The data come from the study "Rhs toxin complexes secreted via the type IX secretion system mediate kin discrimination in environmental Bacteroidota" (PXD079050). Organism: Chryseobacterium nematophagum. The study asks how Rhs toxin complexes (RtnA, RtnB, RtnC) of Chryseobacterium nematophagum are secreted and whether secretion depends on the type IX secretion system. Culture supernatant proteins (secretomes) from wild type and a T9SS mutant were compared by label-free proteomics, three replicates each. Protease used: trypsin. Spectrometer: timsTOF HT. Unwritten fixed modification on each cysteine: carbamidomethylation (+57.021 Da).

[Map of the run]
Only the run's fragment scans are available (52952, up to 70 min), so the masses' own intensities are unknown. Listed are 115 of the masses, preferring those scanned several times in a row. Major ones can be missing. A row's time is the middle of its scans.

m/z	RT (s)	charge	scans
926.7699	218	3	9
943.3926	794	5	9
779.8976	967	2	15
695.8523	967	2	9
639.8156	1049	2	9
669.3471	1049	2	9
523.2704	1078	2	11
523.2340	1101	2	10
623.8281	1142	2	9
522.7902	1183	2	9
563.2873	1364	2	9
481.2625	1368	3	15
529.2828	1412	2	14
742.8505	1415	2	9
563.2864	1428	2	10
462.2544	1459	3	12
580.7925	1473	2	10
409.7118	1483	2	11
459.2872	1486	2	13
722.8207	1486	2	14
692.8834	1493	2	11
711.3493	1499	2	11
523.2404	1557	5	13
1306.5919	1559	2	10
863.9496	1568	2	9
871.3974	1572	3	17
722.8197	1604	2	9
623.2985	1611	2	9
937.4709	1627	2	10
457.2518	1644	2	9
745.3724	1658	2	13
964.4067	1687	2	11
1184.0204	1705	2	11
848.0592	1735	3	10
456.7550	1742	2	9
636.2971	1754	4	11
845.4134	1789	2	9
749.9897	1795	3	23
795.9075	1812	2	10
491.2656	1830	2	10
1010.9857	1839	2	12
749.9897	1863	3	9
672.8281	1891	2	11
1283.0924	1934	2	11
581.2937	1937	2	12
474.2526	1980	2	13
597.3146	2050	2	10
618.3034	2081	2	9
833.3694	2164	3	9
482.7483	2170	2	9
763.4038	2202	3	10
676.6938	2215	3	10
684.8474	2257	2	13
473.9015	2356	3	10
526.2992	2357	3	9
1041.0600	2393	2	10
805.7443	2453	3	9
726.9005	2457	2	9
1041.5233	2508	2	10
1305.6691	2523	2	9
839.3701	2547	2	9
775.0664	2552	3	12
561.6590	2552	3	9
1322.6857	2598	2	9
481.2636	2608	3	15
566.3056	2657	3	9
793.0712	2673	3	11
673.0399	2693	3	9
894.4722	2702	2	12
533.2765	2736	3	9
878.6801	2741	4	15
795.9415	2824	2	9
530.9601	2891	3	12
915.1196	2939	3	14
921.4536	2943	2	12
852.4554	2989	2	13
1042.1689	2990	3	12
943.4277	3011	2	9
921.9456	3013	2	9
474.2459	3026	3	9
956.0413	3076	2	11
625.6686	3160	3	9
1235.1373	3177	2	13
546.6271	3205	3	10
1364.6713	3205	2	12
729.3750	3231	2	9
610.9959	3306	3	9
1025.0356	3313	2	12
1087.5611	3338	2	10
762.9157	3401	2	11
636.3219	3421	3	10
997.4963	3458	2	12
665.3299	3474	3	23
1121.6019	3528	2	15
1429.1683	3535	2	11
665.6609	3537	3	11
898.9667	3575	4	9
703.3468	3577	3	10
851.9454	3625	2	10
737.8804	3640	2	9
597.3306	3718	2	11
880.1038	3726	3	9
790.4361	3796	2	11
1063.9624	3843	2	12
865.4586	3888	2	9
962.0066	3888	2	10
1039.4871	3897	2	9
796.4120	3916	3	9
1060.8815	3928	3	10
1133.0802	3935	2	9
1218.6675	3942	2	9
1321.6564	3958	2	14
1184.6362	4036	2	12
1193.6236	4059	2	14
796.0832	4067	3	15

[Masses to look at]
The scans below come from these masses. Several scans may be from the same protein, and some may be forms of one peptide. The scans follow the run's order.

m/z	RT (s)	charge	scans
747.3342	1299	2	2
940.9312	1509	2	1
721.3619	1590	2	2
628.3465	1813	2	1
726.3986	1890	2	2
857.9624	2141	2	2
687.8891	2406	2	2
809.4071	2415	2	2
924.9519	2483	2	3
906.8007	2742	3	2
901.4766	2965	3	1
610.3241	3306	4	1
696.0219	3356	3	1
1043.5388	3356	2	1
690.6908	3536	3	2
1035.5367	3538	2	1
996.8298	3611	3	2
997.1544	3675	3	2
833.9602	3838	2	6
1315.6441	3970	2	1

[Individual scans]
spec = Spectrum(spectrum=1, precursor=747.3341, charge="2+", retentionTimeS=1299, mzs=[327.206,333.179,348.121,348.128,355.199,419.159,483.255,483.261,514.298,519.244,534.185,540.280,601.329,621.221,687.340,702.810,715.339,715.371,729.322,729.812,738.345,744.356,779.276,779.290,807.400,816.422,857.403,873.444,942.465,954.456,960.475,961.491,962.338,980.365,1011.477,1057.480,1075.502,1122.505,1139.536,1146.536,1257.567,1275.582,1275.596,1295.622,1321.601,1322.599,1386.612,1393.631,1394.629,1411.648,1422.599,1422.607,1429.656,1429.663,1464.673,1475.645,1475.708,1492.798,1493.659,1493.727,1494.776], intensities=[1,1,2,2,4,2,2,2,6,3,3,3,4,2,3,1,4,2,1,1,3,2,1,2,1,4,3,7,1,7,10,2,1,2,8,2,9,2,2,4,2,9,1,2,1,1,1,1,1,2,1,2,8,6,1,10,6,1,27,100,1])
Ions assigned: 514.298 y4 | 601.329 y5 | 715.371 y6 | 816.422 y7 | 873.444 y8 | 960.475 y9 | 1075.502 y10 | 1146.536 y11 | 1275.582 y12 | 1422.607 y13 | 348.121 b3 | 419.159 b4 | 534.185 b5 | 621.221 b6 | 779.290 b8 | 980.365 b10 | 942.465 y9-H2O | 1057.480 y10-H2O | 1257.567 y12-H2O | 702.810 y13-H2O++ | 1493.659 parent
Best match: AM(ox)EADSGTNSPELR - 99%
Source protein: Glycerol kinase (glpK, A0A3M7TBV5)

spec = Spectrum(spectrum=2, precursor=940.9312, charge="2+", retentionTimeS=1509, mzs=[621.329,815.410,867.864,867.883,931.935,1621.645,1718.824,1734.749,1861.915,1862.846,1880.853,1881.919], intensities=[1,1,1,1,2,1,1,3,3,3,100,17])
Ions assigned: 621.329 y5 | 815.410 y7 | 1734.749 b14 | 867.883 b14++ | 931.935 parent-H2O++ | 1880.853 parent
Best match: YCDELKEQGHTEMIK - 90%
Source protein: Glycerol kinase (glpK, A0A3M7TBV5)

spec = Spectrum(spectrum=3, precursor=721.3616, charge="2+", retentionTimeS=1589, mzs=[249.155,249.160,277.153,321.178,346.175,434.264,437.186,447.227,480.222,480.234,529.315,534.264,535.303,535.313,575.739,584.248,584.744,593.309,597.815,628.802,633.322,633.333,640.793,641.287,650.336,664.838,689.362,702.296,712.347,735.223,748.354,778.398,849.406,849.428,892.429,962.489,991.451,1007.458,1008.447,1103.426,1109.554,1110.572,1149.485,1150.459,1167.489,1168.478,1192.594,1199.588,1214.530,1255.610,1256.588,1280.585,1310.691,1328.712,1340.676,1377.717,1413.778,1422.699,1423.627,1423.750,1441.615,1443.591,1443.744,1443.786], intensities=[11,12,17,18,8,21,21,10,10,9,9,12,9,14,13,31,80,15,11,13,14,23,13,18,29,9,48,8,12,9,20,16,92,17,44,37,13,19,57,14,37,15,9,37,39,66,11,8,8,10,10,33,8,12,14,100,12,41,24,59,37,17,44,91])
Ions assigned: 447.227 y4 | 534.264 y5 | 633.333 y6 | 748.354 y7 | 849.406 y8 | 962.489 y9 | 1109.554 y10 | 1256.588 y11 | 628.802 y11++ | 480.222 b4 | 593.309 b5 | 1192.594 y11-CH4SO | 529.315 b5-CH4SO | 712.347 parent-H2O++
Best match: GKM(ox)FITDVSNASR - 99%
Source protein: Glycerol kinase (glpK, A0A3M7TBV5)
Another precursor seems to contribute: YICDNQDTISSK (2+), giving 277.153 b2 | 321.178 y3 | 437.186 b3 | 535.303 y5 | 650.336 y6 | 892.429 y8 | 1007.458 y9 | 1167.489 y10

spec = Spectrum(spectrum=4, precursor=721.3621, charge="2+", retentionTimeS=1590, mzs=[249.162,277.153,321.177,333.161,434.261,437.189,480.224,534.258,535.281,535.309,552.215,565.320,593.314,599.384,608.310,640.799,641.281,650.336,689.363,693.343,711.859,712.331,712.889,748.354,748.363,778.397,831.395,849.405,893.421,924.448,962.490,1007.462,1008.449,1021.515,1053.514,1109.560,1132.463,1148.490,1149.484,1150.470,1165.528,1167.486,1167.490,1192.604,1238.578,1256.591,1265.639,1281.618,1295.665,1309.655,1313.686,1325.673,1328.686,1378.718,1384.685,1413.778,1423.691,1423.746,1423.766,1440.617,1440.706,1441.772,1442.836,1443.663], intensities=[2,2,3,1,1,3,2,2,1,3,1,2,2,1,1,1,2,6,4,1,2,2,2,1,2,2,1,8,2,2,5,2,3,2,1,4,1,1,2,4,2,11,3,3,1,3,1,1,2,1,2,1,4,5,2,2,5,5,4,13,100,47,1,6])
Same precursor as scan 3 and at about the same time. Recurring here: scan 3's b4, b5, y5, y7, y8, y9, y10 and y11.
Ions assigned: 534.258 y5 | 748.363 y7 | 849.405 y8 | 962.490 y9 | 1109.560 y10 | 1256.591 y11 | 1384.685 y12 | 333.161 b3 | 480.224 b4 | 593.314 b5 | 831.395 y8-H2O | 1238.578 y11-H2O | 565.320 a5 | 689.363 parent-CH4SO++
Best match: GKM(ox)FITDVSNASR - 90%
Source protein: Glycerol kinase (glpK, A0A3M7TBV5)
Another precursor seems to contribute: YICDNQDTISSK (2+), giving 277.153 b2 | 321.177 y3 | 434.261 y4 | 535.309 y5 | 552.215 b4 | 650.336 y6 | 778.397 y7 | 1007.462 y9 | 1167.490 y10

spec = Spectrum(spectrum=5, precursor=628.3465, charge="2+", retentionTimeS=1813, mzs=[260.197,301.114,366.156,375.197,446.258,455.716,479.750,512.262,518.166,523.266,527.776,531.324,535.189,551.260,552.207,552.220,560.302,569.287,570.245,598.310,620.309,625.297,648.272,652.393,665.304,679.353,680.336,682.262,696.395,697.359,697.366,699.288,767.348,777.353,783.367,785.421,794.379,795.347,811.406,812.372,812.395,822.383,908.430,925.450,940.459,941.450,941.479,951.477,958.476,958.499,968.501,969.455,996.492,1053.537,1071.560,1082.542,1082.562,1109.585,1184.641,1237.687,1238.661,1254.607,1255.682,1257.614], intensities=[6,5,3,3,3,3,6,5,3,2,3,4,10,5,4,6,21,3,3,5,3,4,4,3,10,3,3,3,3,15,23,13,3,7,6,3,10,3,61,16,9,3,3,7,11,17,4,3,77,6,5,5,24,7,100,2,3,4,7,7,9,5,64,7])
Ions assigned: 260.197 y2 | 446.258 y4 | 560.302 y5 | 697.359 y6 | 811.406 y7 | 958.476 y8 | 1071.560 y9 | 1184.641 y10 | 996.492 b9 | 1109.585 b10 | 680.336 y6-NH3 | 794.379 y7-NH3 | 940.459 y8-H2O | 941.450 y8-NH3 | 1053.537 y9-H2O | 527.776 y9-NH3++ | 679.353 b6-NH3 | 968.501 a9 | 1255.682 parent | 301.114 internal NGE | 512.262 internal LFNH
Best match: AILFNHNGEIK - 99%
Source protein: Glycerol kinase (glpK, A0A3M7TBV5)

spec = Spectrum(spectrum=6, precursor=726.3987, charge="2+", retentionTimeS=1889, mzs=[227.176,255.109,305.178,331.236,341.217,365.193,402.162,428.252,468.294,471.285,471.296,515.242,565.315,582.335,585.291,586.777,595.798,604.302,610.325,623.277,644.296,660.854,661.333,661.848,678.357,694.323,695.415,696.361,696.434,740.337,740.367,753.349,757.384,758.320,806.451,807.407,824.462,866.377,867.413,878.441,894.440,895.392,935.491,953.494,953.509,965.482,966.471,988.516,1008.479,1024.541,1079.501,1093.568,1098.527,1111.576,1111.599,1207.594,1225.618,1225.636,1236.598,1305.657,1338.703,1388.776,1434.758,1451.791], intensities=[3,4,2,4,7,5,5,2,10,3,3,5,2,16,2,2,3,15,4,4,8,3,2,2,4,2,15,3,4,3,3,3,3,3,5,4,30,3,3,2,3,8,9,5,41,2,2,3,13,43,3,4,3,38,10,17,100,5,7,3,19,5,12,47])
Ions assigned: 331.236 y3 | 468.294 y4 | 582.335 y5 | 695.415 y6 | 824.462 y7 | 953.509 y8 | 1024.541 y9 | 1111.576 y10 | 1225.618 y11 | 1338.703 y12 | 227.176 b2 | 341.217 b3 | 428.252 b4 | 757.384 b7 | 565.315 y5-NH3 | 806.451 y7-H2O | 935.491 y8-H2O | 1093.568 y10-H2O | 1207.594 y11-H2O | 604.302 y11-H2O++ | 660.854 y12-H2O++ | 661.333 y12-NH3++ | 610.325 b6-H2O | 740.337 b7-NH3 | 1451.791 parent | 365.193 internal INH | 402.162 internal NSAE
Best match: LINSAEEINHLAK - 99%
Source protein: Glycerol kinase (glpK, A0A3M7TBV5)

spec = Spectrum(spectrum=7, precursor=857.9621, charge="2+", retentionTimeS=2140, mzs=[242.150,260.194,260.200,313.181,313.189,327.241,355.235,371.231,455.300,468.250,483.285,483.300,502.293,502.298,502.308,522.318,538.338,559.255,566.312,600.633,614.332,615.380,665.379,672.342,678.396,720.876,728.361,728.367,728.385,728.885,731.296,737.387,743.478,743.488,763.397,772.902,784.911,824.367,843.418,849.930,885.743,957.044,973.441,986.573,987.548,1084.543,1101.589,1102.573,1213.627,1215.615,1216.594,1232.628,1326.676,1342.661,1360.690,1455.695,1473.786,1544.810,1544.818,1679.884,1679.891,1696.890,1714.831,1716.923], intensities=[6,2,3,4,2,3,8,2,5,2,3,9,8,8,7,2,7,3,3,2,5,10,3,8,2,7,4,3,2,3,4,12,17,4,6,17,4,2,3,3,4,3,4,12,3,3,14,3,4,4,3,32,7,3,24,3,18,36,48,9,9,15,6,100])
Ions assigned: 260.194 y2 | 502.298 y4 | 615.380 y5 | 743.478 y6 | 986.573 y8 | 1101.589 y9 | 1232.628 y10 | 1360.690 y11 | 1473.786 y12 | 737.387 y12++ | 1544.810 y13 | 772.902 y13++ | 242.150 b3 | 355.235 b4 | 483.285 b5 | 614.332 b6 | 843.418 b8 | 1213.627 b11 | 728.367 b13++ | 784.911 b14++ | 371.231 y3-NH3 | 1084.543 y9-NH3 | 1215.615 y10-NH3 | 1342.661 y11-H2O | 672.342 y11-NH3++ | 728.385 y12-H2O++ | 728.885 y12-NH3++ | 327.241 a4 | 455.300 a5 | 313.189 internal ALQ
Best match: GIALQMDNEKINQIK - 99%
Source protein: Carboxypeptidase Q (D1632_09880, A0A3M7LAV1)

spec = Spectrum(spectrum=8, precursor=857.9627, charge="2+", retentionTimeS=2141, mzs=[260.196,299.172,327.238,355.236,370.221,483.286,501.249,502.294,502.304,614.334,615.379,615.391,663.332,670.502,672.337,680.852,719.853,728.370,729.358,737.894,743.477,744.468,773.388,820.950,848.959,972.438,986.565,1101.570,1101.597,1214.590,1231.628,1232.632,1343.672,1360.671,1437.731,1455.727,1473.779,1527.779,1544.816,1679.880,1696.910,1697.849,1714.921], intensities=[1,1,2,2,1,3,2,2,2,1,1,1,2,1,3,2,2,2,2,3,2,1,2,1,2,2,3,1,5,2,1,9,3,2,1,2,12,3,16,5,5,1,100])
Same precursor as scan 7 and at about the same time. Shared peaks include scan 7's y5, y6, y8, y9, y10, y11, y12 and y13.
Ions assigned: 260.196 y2 | 502.294 y4 | 615.379 y5 | 743.477 y6 | 986.565 y8 | 1101.597 y9 | 1232.632 y10 | 1360.671 y11 | 680.852 y11++ | 1473.779 y12 | 1544.816 y13 | 355.236 b4 | 483.286 b5 | 614.334 b6 | 729.358 b7 | 972.438 b9 | 1455.727 b13 | 728.370 b13++ | 1343.672 y11-NH3 | 672.337 y11-NH3++ | 1527.779 y13-NH3 | 820.950 y14-NH3++ | 1437.731 b13-H2O | 719.853 b13-NH3++ | 327.238 a4 | 848.959 parent-H2O++ | 1714.921 parent
Best match: GIALQMDNEKINQIK - 99%
Source protein: Carboxypeptidase Q (D1632_09880, A0A3M7LAV1)

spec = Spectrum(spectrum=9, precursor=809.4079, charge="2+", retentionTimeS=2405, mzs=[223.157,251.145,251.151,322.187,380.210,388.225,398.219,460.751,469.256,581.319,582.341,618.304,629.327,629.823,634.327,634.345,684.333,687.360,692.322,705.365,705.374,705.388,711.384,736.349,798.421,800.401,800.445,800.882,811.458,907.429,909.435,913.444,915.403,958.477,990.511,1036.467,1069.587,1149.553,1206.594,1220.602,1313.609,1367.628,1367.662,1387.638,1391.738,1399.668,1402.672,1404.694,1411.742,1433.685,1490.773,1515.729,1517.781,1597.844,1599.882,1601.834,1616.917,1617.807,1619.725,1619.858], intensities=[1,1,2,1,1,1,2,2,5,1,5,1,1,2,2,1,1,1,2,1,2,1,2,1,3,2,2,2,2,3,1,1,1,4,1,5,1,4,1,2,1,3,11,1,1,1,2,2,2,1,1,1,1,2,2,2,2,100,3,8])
Ions assigned: 634.327 y6 | 705.365 y7 | 907.429 y9 | 1036.467 y10 | 1149.553 y11 | 1220.602 y12 | 1367.662 y13 | 684.333 y13++ | 251.151 b2 | 398.219 b3 | 469.256 b4 | 582.341 b5 | 711.384 b6 | 798.421 b7 | 913.444 b8 | 687.360 y7-H2O | 380.210 b3-H2O | 223.157 a2 | 800.401 parent-H2O++ | 800.882 parent-NH3++ | 1617.807 parent
Best match: HIFAIESDAGGFTPR - 99%
Source protein: Carboxypeptidase Q (D1632_09880, A0A3M7LAV1)

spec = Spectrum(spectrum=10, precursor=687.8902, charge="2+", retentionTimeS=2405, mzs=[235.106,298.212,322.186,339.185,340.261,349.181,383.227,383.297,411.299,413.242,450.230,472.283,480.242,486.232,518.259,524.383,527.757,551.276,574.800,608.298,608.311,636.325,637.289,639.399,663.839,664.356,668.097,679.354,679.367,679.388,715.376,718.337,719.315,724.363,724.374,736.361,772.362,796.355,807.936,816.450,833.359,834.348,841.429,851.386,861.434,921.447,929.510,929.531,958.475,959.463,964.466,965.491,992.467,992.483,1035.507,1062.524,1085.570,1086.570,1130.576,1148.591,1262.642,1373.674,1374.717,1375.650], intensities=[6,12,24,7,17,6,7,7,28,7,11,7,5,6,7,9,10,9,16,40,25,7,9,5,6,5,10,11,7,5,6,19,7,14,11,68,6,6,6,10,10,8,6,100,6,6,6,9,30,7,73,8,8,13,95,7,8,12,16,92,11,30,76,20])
Ions assigned: 349.181 y3 | 450.230 y4 | 551.276 y5 | 608.298 y6 | 736.361 y7 | 851.386 y8 | 964.466 y9 | 1035.507 y10 | 518.259 y10++ | 1148.591 y11 | 574.800 y11++ | 340.261 b3 | 411.299 b4 | 524.383 b5 | 639.399 b6 | 718.337 y7-H2O | 834.348 y8-NH3 | 1130.576 y11-H2O | 679.367 parent-NH3++ | 298.212 internal ILA | 413.242 internal LALD
Best match: LILALDQGTTSSR - 99%
Source protein: Glycerol kinase (glpK, A0A3M7TBV5)

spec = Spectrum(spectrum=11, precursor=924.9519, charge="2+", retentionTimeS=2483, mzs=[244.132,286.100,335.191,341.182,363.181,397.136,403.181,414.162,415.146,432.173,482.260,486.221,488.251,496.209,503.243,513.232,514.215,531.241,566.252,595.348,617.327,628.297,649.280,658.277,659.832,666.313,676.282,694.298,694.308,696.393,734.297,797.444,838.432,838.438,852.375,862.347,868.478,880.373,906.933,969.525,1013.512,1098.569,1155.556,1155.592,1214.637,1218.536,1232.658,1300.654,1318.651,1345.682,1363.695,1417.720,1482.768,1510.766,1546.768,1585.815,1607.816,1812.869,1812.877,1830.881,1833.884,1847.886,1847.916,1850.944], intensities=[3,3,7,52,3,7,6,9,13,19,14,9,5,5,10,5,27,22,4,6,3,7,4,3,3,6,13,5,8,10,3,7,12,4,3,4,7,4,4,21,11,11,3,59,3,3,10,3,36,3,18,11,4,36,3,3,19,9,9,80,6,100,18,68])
Ions assigned: 335.191 y3 | 482.260 y4 | 595.348 y5 | 696.393 y6 | 797.444 y7 | 868.478 y8 | 969.525 y9 | 1098.569 y10 | 1155.592 y11 | 1318.651 y12 | 659.832 y12++ | 1417.720 y13 | 1546.768 y14 | 432.173 b4 | 531.241 b5 | 694.308 b6 | 880.373 b8 | 1300.654 y12-H2O | 286.100 b3-NH3 | 414.162 b4-H2O | 415.146 b4-NH3 | 513.232 b5-H2O | 514.215 b5-NH3 | 734.297 b7-NH3 | 503.243 a5 | 666.313 a6 | 852.375 a8 | 403.181 internal SSEV
Best match: QSSEVYGETATTLFSTK - 99%
Source protein: Glycerol kinase (glpK, A0A3M7TBV5)

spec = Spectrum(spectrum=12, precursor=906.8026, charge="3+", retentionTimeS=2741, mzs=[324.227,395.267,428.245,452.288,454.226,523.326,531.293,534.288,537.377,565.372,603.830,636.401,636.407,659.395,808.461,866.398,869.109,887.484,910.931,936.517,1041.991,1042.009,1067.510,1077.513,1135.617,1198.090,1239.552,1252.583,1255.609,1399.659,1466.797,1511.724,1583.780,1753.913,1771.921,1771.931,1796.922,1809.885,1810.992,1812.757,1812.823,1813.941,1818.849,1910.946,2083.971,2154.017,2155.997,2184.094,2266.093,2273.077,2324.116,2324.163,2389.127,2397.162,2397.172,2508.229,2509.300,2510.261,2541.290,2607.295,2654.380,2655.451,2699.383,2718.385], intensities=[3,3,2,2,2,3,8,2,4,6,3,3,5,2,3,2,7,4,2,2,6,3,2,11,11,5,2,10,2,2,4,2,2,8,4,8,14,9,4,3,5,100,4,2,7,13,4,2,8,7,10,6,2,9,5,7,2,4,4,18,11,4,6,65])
Ions assigned: 531.293 y5 | 659.395 y6 | 1067.510 y9 | 1252.583 y11 | 1399.659 y12 | 1583.780 y14 | 1910.946 y17 | 1041.991 y19++ | 2154.017 y20 | 1077.513 y20++ | 2324.116 y22 | 1198.090 y23++ | 2508.229 y24 | 869.109 y25+++ | 324.227 b3 | 395.267 b4 | 452.288 b5 | 565.372 b6 | 636.407 b7 | 808.461 b9 | 936.517 b10 | 1135.617 b12 | 1466.797 b15 | 2541.290 y25-CH4SO | 2324.163 b23-H2O | 537.377 a6 | 2718.385 parent | 523.326 internal PIAGIA
Best match: IPIAGIAGDQQAALFGQM(ox)CTKPGMVK - 99%
Source protein: Glycerol kinase (glpK, A0A3M7TBV5)

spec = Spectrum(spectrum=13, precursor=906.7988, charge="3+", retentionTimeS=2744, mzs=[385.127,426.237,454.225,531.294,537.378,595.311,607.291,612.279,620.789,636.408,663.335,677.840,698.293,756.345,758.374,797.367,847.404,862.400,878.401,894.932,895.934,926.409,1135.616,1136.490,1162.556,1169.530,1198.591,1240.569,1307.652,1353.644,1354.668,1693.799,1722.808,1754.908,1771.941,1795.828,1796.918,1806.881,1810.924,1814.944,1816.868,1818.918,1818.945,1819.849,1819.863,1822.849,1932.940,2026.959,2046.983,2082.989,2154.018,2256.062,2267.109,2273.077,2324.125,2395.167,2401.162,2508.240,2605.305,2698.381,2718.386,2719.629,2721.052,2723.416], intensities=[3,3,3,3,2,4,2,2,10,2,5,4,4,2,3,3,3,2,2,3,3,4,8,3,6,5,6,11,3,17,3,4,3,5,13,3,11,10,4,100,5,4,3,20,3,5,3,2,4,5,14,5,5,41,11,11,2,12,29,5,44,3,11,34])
Same precursor as scan 12 and at about the same time. Shared peaks include scan 12's b7, b12, y5, y20, y22 and y24.
Ions assigned: 531.294 y5 | 2082.989 y19 | 2154.018 y20 | 2267.109 y21 | 2324.125 y22 | 1162.556 y22++ | 2395.167 y23 | 2508.240 y24 | 2605.305 y25 | 636.408 b7 | 1135.616 b12 | 2718.386 parent
Best match: IPIAGIAGDQQAALFGQM(ox)CTKPGMVK - 90%
Source protein: Glycerol kinase (glpK, A0A3M7TBV5)

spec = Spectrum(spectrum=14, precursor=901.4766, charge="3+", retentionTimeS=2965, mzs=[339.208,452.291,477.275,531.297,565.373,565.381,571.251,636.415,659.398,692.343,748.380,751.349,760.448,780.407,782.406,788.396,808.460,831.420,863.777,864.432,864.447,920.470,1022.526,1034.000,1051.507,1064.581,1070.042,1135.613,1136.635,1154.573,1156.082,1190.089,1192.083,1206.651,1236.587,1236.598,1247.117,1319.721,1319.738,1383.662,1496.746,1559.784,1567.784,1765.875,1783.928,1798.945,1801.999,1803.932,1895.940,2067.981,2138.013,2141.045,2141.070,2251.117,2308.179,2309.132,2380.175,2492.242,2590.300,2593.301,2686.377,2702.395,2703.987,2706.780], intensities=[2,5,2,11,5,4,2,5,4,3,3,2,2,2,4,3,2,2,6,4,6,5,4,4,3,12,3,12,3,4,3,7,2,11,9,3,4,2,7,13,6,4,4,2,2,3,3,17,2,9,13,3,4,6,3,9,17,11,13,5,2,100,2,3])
Relative to scan 13, the neutral mass is about 15.97 Da lighter. Shared peaks include scan 13's b7, b12 and y5. Shifted by that mass, divided by the ion's charge: scan 13's y20 to 2138.013, y21 to 2251.117, y22++ to 1154.573, y24 to 2492.242.
Ions assigned: 531.297 y5 | 659.398 y6 | 760.448 y7 | 920.470 y8 | 1051.507 y9 | 1236.587 y11 | 1383.662 y12 | 692.343 y12++ | 1496.746 y13 | 1567.784 y14 | 1034.000 y19++ | 2138.013 y20 | 2251.117 y21 | 1154.573 y22++ | 1190.089 y23++ | 2492.242 y24 | 831.420 y24+++ | 863.777 y25+++ | 452.291 b5 | 565.373 b6 | 636.415 b7 | 808.460 b9 | 1064.581 b11 | 1135.613 b12 | 1206.651 b13 | 1319.738 b14 | 2308.179 b23-H2O | 2309.132 b23-NH3 | 2702.395 parent
Best match: IPIAGIAGDQQAALFGQMCTKPGMVK - 99%
Source protein: Glycerol kinase (glpK, A0A3M7TBV5)

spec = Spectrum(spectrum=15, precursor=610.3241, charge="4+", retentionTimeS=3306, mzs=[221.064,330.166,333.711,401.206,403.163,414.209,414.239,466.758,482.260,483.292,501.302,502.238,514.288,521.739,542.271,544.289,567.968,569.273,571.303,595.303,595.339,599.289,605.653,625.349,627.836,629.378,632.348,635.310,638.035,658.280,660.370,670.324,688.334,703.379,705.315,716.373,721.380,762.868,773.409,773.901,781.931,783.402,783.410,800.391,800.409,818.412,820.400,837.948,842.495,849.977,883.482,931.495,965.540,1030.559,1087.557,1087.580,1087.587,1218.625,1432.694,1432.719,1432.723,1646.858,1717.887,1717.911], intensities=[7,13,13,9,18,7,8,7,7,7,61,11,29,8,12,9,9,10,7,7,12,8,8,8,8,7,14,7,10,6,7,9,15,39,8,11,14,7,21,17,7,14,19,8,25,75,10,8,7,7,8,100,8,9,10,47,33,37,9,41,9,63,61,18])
Ions assigned: none
Best match: no reliable match
Some peaks fit a peptide that may have been co-isolated: IATLDVMGVLDAMPEKK (3+), giving 501.302 y4 | 514.288 b5 | 703.379 y6 | 818.412 y7 | 931.495 y8 | 1030.559 y9 | 1087.580 y10 | 1218.625 y11 | 1432.719 y13 | 1646.858 y15 | 1717.887 y16

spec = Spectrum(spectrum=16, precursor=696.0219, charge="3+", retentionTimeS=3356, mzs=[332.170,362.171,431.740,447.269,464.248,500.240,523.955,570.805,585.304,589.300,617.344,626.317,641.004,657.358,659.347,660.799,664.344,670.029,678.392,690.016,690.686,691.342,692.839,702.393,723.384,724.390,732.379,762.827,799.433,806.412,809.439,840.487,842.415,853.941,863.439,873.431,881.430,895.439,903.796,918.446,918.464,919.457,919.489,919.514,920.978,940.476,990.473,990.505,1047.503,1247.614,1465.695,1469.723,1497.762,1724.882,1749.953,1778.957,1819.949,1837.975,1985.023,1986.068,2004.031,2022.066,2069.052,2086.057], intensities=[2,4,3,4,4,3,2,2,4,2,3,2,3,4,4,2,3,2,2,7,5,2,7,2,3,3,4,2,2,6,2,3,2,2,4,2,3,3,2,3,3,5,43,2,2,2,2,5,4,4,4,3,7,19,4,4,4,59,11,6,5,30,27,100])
Ions assigned: 617.344 y5 | 732.379 y6 | 918.464 y7 | 1047.503 y8 | 1247.614 y10 | 692.839 y11++ | 1497.762 y12 | 806.412 y13++ | 1724.882 y14 | 1837.975 y15 | 919.489 y15++ | 1985.023 y16 | 362.171 b3 | 589.300 b5 | 702.393 b6 | 1469.723 b12 | 853.941 y14-H2O++ | 1819.949 y15-H2O | 690.016 parent-H2O+++ | 2086.057 parent
Best match: TM(ox)LLNIHSLEWDEDLLK - 99%
Source protein: Glycerol kinase (glpK, A0A3M7TBV5)

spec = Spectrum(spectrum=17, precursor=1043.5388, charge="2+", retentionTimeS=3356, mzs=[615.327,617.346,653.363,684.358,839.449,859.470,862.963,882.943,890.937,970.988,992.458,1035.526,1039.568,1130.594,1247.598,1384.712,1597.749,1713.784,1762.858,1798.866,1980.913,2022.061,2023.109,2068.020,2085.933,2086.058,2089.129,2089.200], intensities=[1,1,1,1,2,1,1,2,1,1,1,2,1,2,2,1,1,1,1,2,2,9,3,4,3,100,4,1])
Ions assigned: 617.346 y5 | 1247.598 y10 | 862.963 y14++ | 839.449 b7 | 1039.568 b9 | 1713.784 b14 | 2086.058 parent
Best match: TM(ox)LLNIHSLEWDEDLLK - 90%
Source protein: Glycerol kinase (glpK, A0A3M7TBV5)

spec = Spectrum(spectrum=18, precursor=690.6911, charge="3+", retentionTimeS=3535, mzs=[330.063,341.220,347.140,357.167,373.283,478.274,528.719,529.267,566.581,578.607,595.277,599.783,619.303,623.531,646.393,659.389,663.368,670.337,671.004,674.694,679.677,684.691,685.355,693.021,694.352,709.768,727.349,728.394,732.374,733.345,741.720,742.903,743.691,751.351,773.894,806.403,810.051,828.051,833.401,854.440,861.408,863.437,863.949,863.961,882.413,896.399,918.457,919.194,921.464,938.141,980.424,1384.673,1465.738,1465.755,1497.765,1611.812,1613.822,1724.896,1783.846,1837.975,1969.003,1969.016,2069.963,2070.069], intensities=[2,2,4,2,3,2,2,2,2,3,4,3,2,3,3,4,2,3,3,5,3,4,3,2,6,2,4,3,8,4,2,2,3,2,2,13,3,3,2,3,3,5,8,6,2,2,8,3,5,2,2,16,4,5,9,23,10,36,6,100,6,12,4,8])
Against scan 16, the neutral mass is about 15.99 Da lighter. The peaks in common include that scan's y6, y7, y12, y13++, y14 and y15. Shifted by that mass: that scan's y16 to 1969.016.
Ions assigned: 373.283 y3 | 732.374 y6 | 918.457 y7 | 1384.673 y11 | 1497.765 y12 | 1611.812 y13 | 806.403 y13++ | 1724.896 y14 | 1837.975 y15 | 1969.016 y16 | 727.349 b12++ | 854.440 y14-NH3++ | 684.691 parent-H2O+++ | 2070.069 parent | 341.220 internal LLN
Best match: TMLLNIHSLEWDEDLLK - 99%
Source protein: Glycerol kinase (glpK, A0A3M7TBV5)

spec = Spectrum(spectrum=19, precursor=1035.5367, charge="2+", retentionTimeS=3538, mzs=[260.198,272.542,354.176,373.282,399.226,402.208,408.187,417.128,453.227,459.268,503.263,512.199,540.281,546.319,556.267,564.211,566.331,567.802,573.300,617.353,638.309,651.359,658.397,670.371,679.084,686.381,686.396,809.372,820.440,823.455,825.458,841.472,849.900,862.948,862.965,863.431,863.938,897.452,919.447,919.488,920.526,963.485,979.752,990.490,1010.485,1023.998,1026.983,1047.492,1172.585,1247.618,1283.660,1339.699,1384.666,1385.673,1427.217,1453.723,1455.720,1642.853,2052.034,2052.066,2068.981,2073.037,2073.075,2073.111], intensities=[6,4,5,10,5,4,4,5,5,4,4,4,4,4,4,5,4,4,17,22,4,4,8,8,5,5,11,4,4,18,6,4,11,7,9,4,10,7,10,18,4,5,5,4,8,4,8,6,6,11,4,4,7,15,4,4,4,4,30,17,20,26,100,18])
Against scan 16, the neutral mass is about 15.99 Da lighter. The peaks in common include that scan's y5, y8, y10 and y15++. Shifted by that mass: scan 16's b6 to 686.396, b12 to 1453.723.
Ions assigned: 260.198 y2 | 373.282 y3 | 617.353 y5 | 1047.492 y8 | 1247.618 y10 | 1384.666 y11 | 862.948 y14++ | 919.488 y15++ | 459.268 b4 | 573.300 b5 | 686.396 b6 | 823.455 b7 | 1453.723 b12 | 567.802 b10-H2O++ | 658.397 a6
Best match: TMLLNIHSLEWDEDLLK - 99%
Source protein: Glycerol kinase (glpK, A0A3M7TBV5)

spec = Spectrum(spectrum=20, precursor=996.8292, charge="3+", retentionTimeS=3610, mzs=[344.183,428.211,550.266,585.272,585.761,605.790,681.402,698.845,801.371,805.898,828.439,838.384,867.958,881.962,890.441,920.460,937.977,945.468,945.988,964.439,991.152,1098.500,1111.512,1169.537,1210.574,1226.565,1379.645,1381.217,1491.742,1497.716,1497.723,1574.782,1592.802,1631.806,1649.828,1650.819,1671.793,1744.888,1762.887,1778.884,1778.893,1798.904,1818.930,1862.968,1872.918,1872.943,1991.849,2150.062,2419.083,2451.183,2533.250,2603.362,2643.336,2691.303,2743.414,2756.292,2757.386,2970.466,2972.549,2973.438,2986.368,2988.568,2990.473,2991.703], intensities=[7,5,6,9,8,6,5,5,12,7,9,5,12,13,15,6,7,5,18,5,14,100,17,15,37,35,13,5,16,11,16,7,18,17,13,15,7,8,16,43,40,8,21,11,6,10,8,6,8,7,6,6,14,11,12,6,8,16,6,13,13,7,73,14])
Ions assigned: 838.384 y6 | 1098.500 y8 | 1169.537 y9 | 585.272 y9++ | 1226.565 y10 | 698.845 y12++ | 1497.716 y13 | 805.898 y14++ | 1778.884 y16 | 801.371 b8 | 964.439 b9 | 1111.512 b10 | 1210.574 b11 | 605.790 b11++ | 1491.742 b14 | 1592.802 b15 | 1649.828 b16 | 1762.887 b17 | 881.962 b17++ | 945.988 b19++ | 1379.645 y12-NH3 | 1574.782 b15-H2O | 1631.806 b16-H2O | 1744.888 b17-H2O | 1872.943 b19-H2O | 991.152 parent-NH3+++ | 1650.819 b16 M+1
Best match: TEKDNGGVYFVPALTGLGAPYWDQYAR - 90%
Source protein: Glycerol kinase (glpK, A0A3M7TBV5)

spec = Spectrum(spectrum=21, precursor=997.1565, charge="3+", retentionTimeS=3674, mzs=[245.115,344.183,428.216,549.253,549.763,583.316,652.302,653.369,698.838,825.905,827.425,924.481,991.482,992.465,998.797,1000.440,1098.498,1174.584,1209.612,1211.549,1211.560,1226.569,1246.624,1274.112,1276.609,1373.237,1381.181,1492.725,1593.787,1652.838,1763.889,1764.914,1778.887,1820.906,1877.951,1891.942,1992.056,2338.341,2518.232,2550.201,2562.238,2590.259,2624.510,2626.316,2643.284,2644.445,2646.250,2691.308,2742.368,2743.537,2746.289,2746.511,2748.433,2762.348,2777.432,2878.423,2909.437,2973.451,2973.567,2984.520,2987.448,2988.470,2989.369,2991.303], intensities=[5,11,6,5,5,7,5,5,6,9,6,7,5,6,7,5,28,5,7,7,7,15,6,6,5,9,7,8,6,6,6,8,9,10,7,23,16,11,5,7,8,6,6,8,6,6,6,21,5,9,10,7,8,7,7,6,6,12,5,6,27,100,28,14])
Relative to scan 20, this peptide measures about 0.98 Da heavier. The peaks in common include that scan's y8, y10, y12++ and y16. Shifted by that mass: that scan's b11 to 1211.560, b14 to 1492.725, b15 to 1593.787, b17 to 1763.889.
Ions assigned: 652.302 y5 | 1098.498 y8 | 549.763 y8++ | 1226.569 y10 | 698.838 y12++ | 1778.887 y16 | 1877.951 y17 | 1211.560 b11 | 1492.725 b14 | 1593.787 b15 | 825.905 b16++ | 1763.889 b17 | 1820.906 b18 | 1891.942 b19 | 991.482 parent-NH3+++
Best match: TEKDN(deam)GGVYFVPALTGLGAPYWDQYAR - 75%
Source protein: Glycerol kinase (glpK, A0A3M7TBV5), if the peptide is right

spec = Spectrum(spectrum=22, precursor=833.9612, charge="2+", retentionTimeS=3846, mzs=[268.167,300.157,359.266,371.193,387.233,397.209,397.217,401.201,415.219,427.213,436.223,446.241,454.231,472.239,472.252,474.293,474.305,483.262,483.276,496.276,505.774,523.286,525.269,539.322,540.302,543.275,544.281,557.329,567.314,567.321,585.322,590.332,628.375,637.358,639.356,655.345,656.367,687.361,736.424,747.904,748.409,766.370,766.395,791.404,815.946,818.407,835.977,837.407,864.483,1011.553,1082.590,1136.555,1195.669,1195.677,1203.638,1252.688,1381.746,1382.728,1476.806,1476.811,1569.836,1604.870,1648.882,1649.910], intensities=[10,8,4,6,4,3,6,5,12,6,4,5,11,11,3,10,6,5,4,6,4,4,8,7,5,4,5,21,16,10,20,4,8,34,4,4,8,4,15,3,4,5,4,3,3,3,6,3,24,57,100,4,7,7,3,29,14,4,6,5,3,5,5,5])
Ions assigned: 359.266 y3 | 474.293 y4 | 637.358 y5 | 736.424 y6 | 864.483 y7 | 1011.553 y8 | 1082.590 y9 | 1195.669 y10 | 1252.688 y11 | 1381.746 y12 | 747.904 y13++ | 415.219 b4 | 472.239 b5 | 585.322 b6 | 656.367 b7 | 1476.811 y13-H2O | 268.167 b3-H2O | 397.209 b4-H2O | 454.231 b5-H2O | 567.314 b6-H2O | 557.329 a6 | 300.157 internal LEG | 371.193 internal EGIA | 401.201 internal TLEG | 446.241 internal AFQV | 748.409 y13++ M+1
Best match: ATLEGIAFQVYDIVK - 99%
Source protein: Glycerol kinase (glpK, A0A3M7TBV5)

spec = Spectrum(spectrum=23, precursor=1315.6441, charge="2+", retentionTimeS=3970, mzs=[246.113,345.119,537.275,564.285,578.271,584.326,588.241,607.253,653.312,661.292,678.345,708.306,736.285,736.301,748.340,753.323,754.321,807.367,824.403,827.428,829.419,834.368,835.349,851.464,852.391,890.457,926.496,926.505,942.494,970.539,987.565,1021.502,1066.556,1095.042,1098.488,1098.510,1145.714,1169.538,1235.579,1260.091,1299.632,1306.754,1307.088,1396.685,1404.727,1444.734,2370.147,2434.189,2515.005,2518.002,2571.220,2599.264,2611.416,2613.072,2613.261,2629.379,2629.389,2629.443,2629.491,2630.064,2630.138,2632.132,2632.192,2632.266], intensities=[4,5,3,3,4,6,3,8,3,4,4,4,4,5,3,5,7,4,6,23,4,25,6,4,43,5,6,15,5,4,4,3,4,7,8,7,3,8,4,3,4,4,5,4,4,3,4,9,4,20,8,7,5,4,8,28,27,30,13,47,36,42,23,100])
Relative to scan 20, the neutral mass is about 358.19 Da lighter. Shared peaks include scan 20's y8 and y9. Moved by the same mass: scan 20's b10 to 753.323 (b7 here), b11 to 852.391 (b8 here).
Ions assigned: 537.275 y4 | 1098.510 y8 | 1169.538 y9 | 1396.685 y12 | 753.323 b7 | 852.391 b8 | 1404.727 b14 | 588.241 b6-H2O | 736.301 b7-NH3 | 834.368 b8-H2O | 835.349 b8-NH3 | 1444.734 b15-NH3 | 824.403 a8
Best match: DNGGVYFVPALTGLGAPYWDQYAR - 90%
Source protein: Glycerol kinase (glpK, A0A3M7TBV5)

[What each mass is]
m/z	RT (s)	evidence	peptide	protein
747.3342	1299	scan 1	AM(ox)EADSGTNSPELR	glpK
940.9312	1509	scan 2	YCDELKEQGHTEMIK	glpK
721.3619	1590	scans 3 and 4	GKM(ox)FITDVSNASR	glpK
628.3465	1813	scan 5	AILFNHNGEIK	glpK
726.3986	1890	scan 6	LINSAEEINHLAK	glpK
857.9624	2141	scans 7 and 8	GIALQMDNEKINQIK	Carboxypeptidase Q (A0A3M7LAV1)
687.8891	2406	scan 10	LILALDQGTTSSR	glpK
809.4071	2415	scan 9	HIFAIESDAGGFTPR	Carboxypeptidase Q (A0A3M7LAV1)
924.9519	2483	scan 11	QSSEVYGETATTLFSTK	glpK
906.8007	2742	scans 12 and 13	IPIAGIAGDQQAALFGQM(ox)CTKPGMVK	glpK
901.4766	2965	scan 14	IPIAGIAGDQQAALFGQMCTKPGMVK	glpK
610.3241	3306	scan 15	unknown	-
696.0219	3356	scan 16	TM(ox)LLNIHSLEWDEDLLK	glpK
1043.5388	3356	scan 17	TM(ox)LLNIHSLEWDEDLLK	glpK
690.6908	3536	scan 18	TMLLNIHSLEWDEDLLK	glpK
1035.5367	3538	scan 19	TMLLNIHSLEWDEDLLK	glpK
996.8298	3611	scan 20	TEKDNGGVYFVPALTGLGAPYWDQYAR	glpK
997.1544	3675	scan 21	TEKDN(deam)GGVYFVPALTGLGAPYWDQYAR (uncertain)	glpK, if the peptide is right
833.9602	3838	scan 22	ATLEGIAFQVYDIVK	glpK
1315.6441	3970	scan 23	DNGGVYFVPALTGLGAPYWDQYAR	glpK

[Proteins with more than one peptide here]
- Scans 1, 2, 3, 4, 5, 6, 10, 11, 12, 13, 14, 16, 17, 18, 19, 20, 22 and 23: 12 peptides of Glycerol kinase (glpK, A0A3M7TBV5). These scans cover residues 5-28, 111-125, 176-205, 219-261, 321-360 and 378-406 of its 498 residues. Scan 21 may belong here too.
- Scans 7, 8 and 9: 2 peptides of Carboxypeptidase Q (D1632_09880, A0A3M7LAV1). These scans cover residues 343-372 of its 452 residues.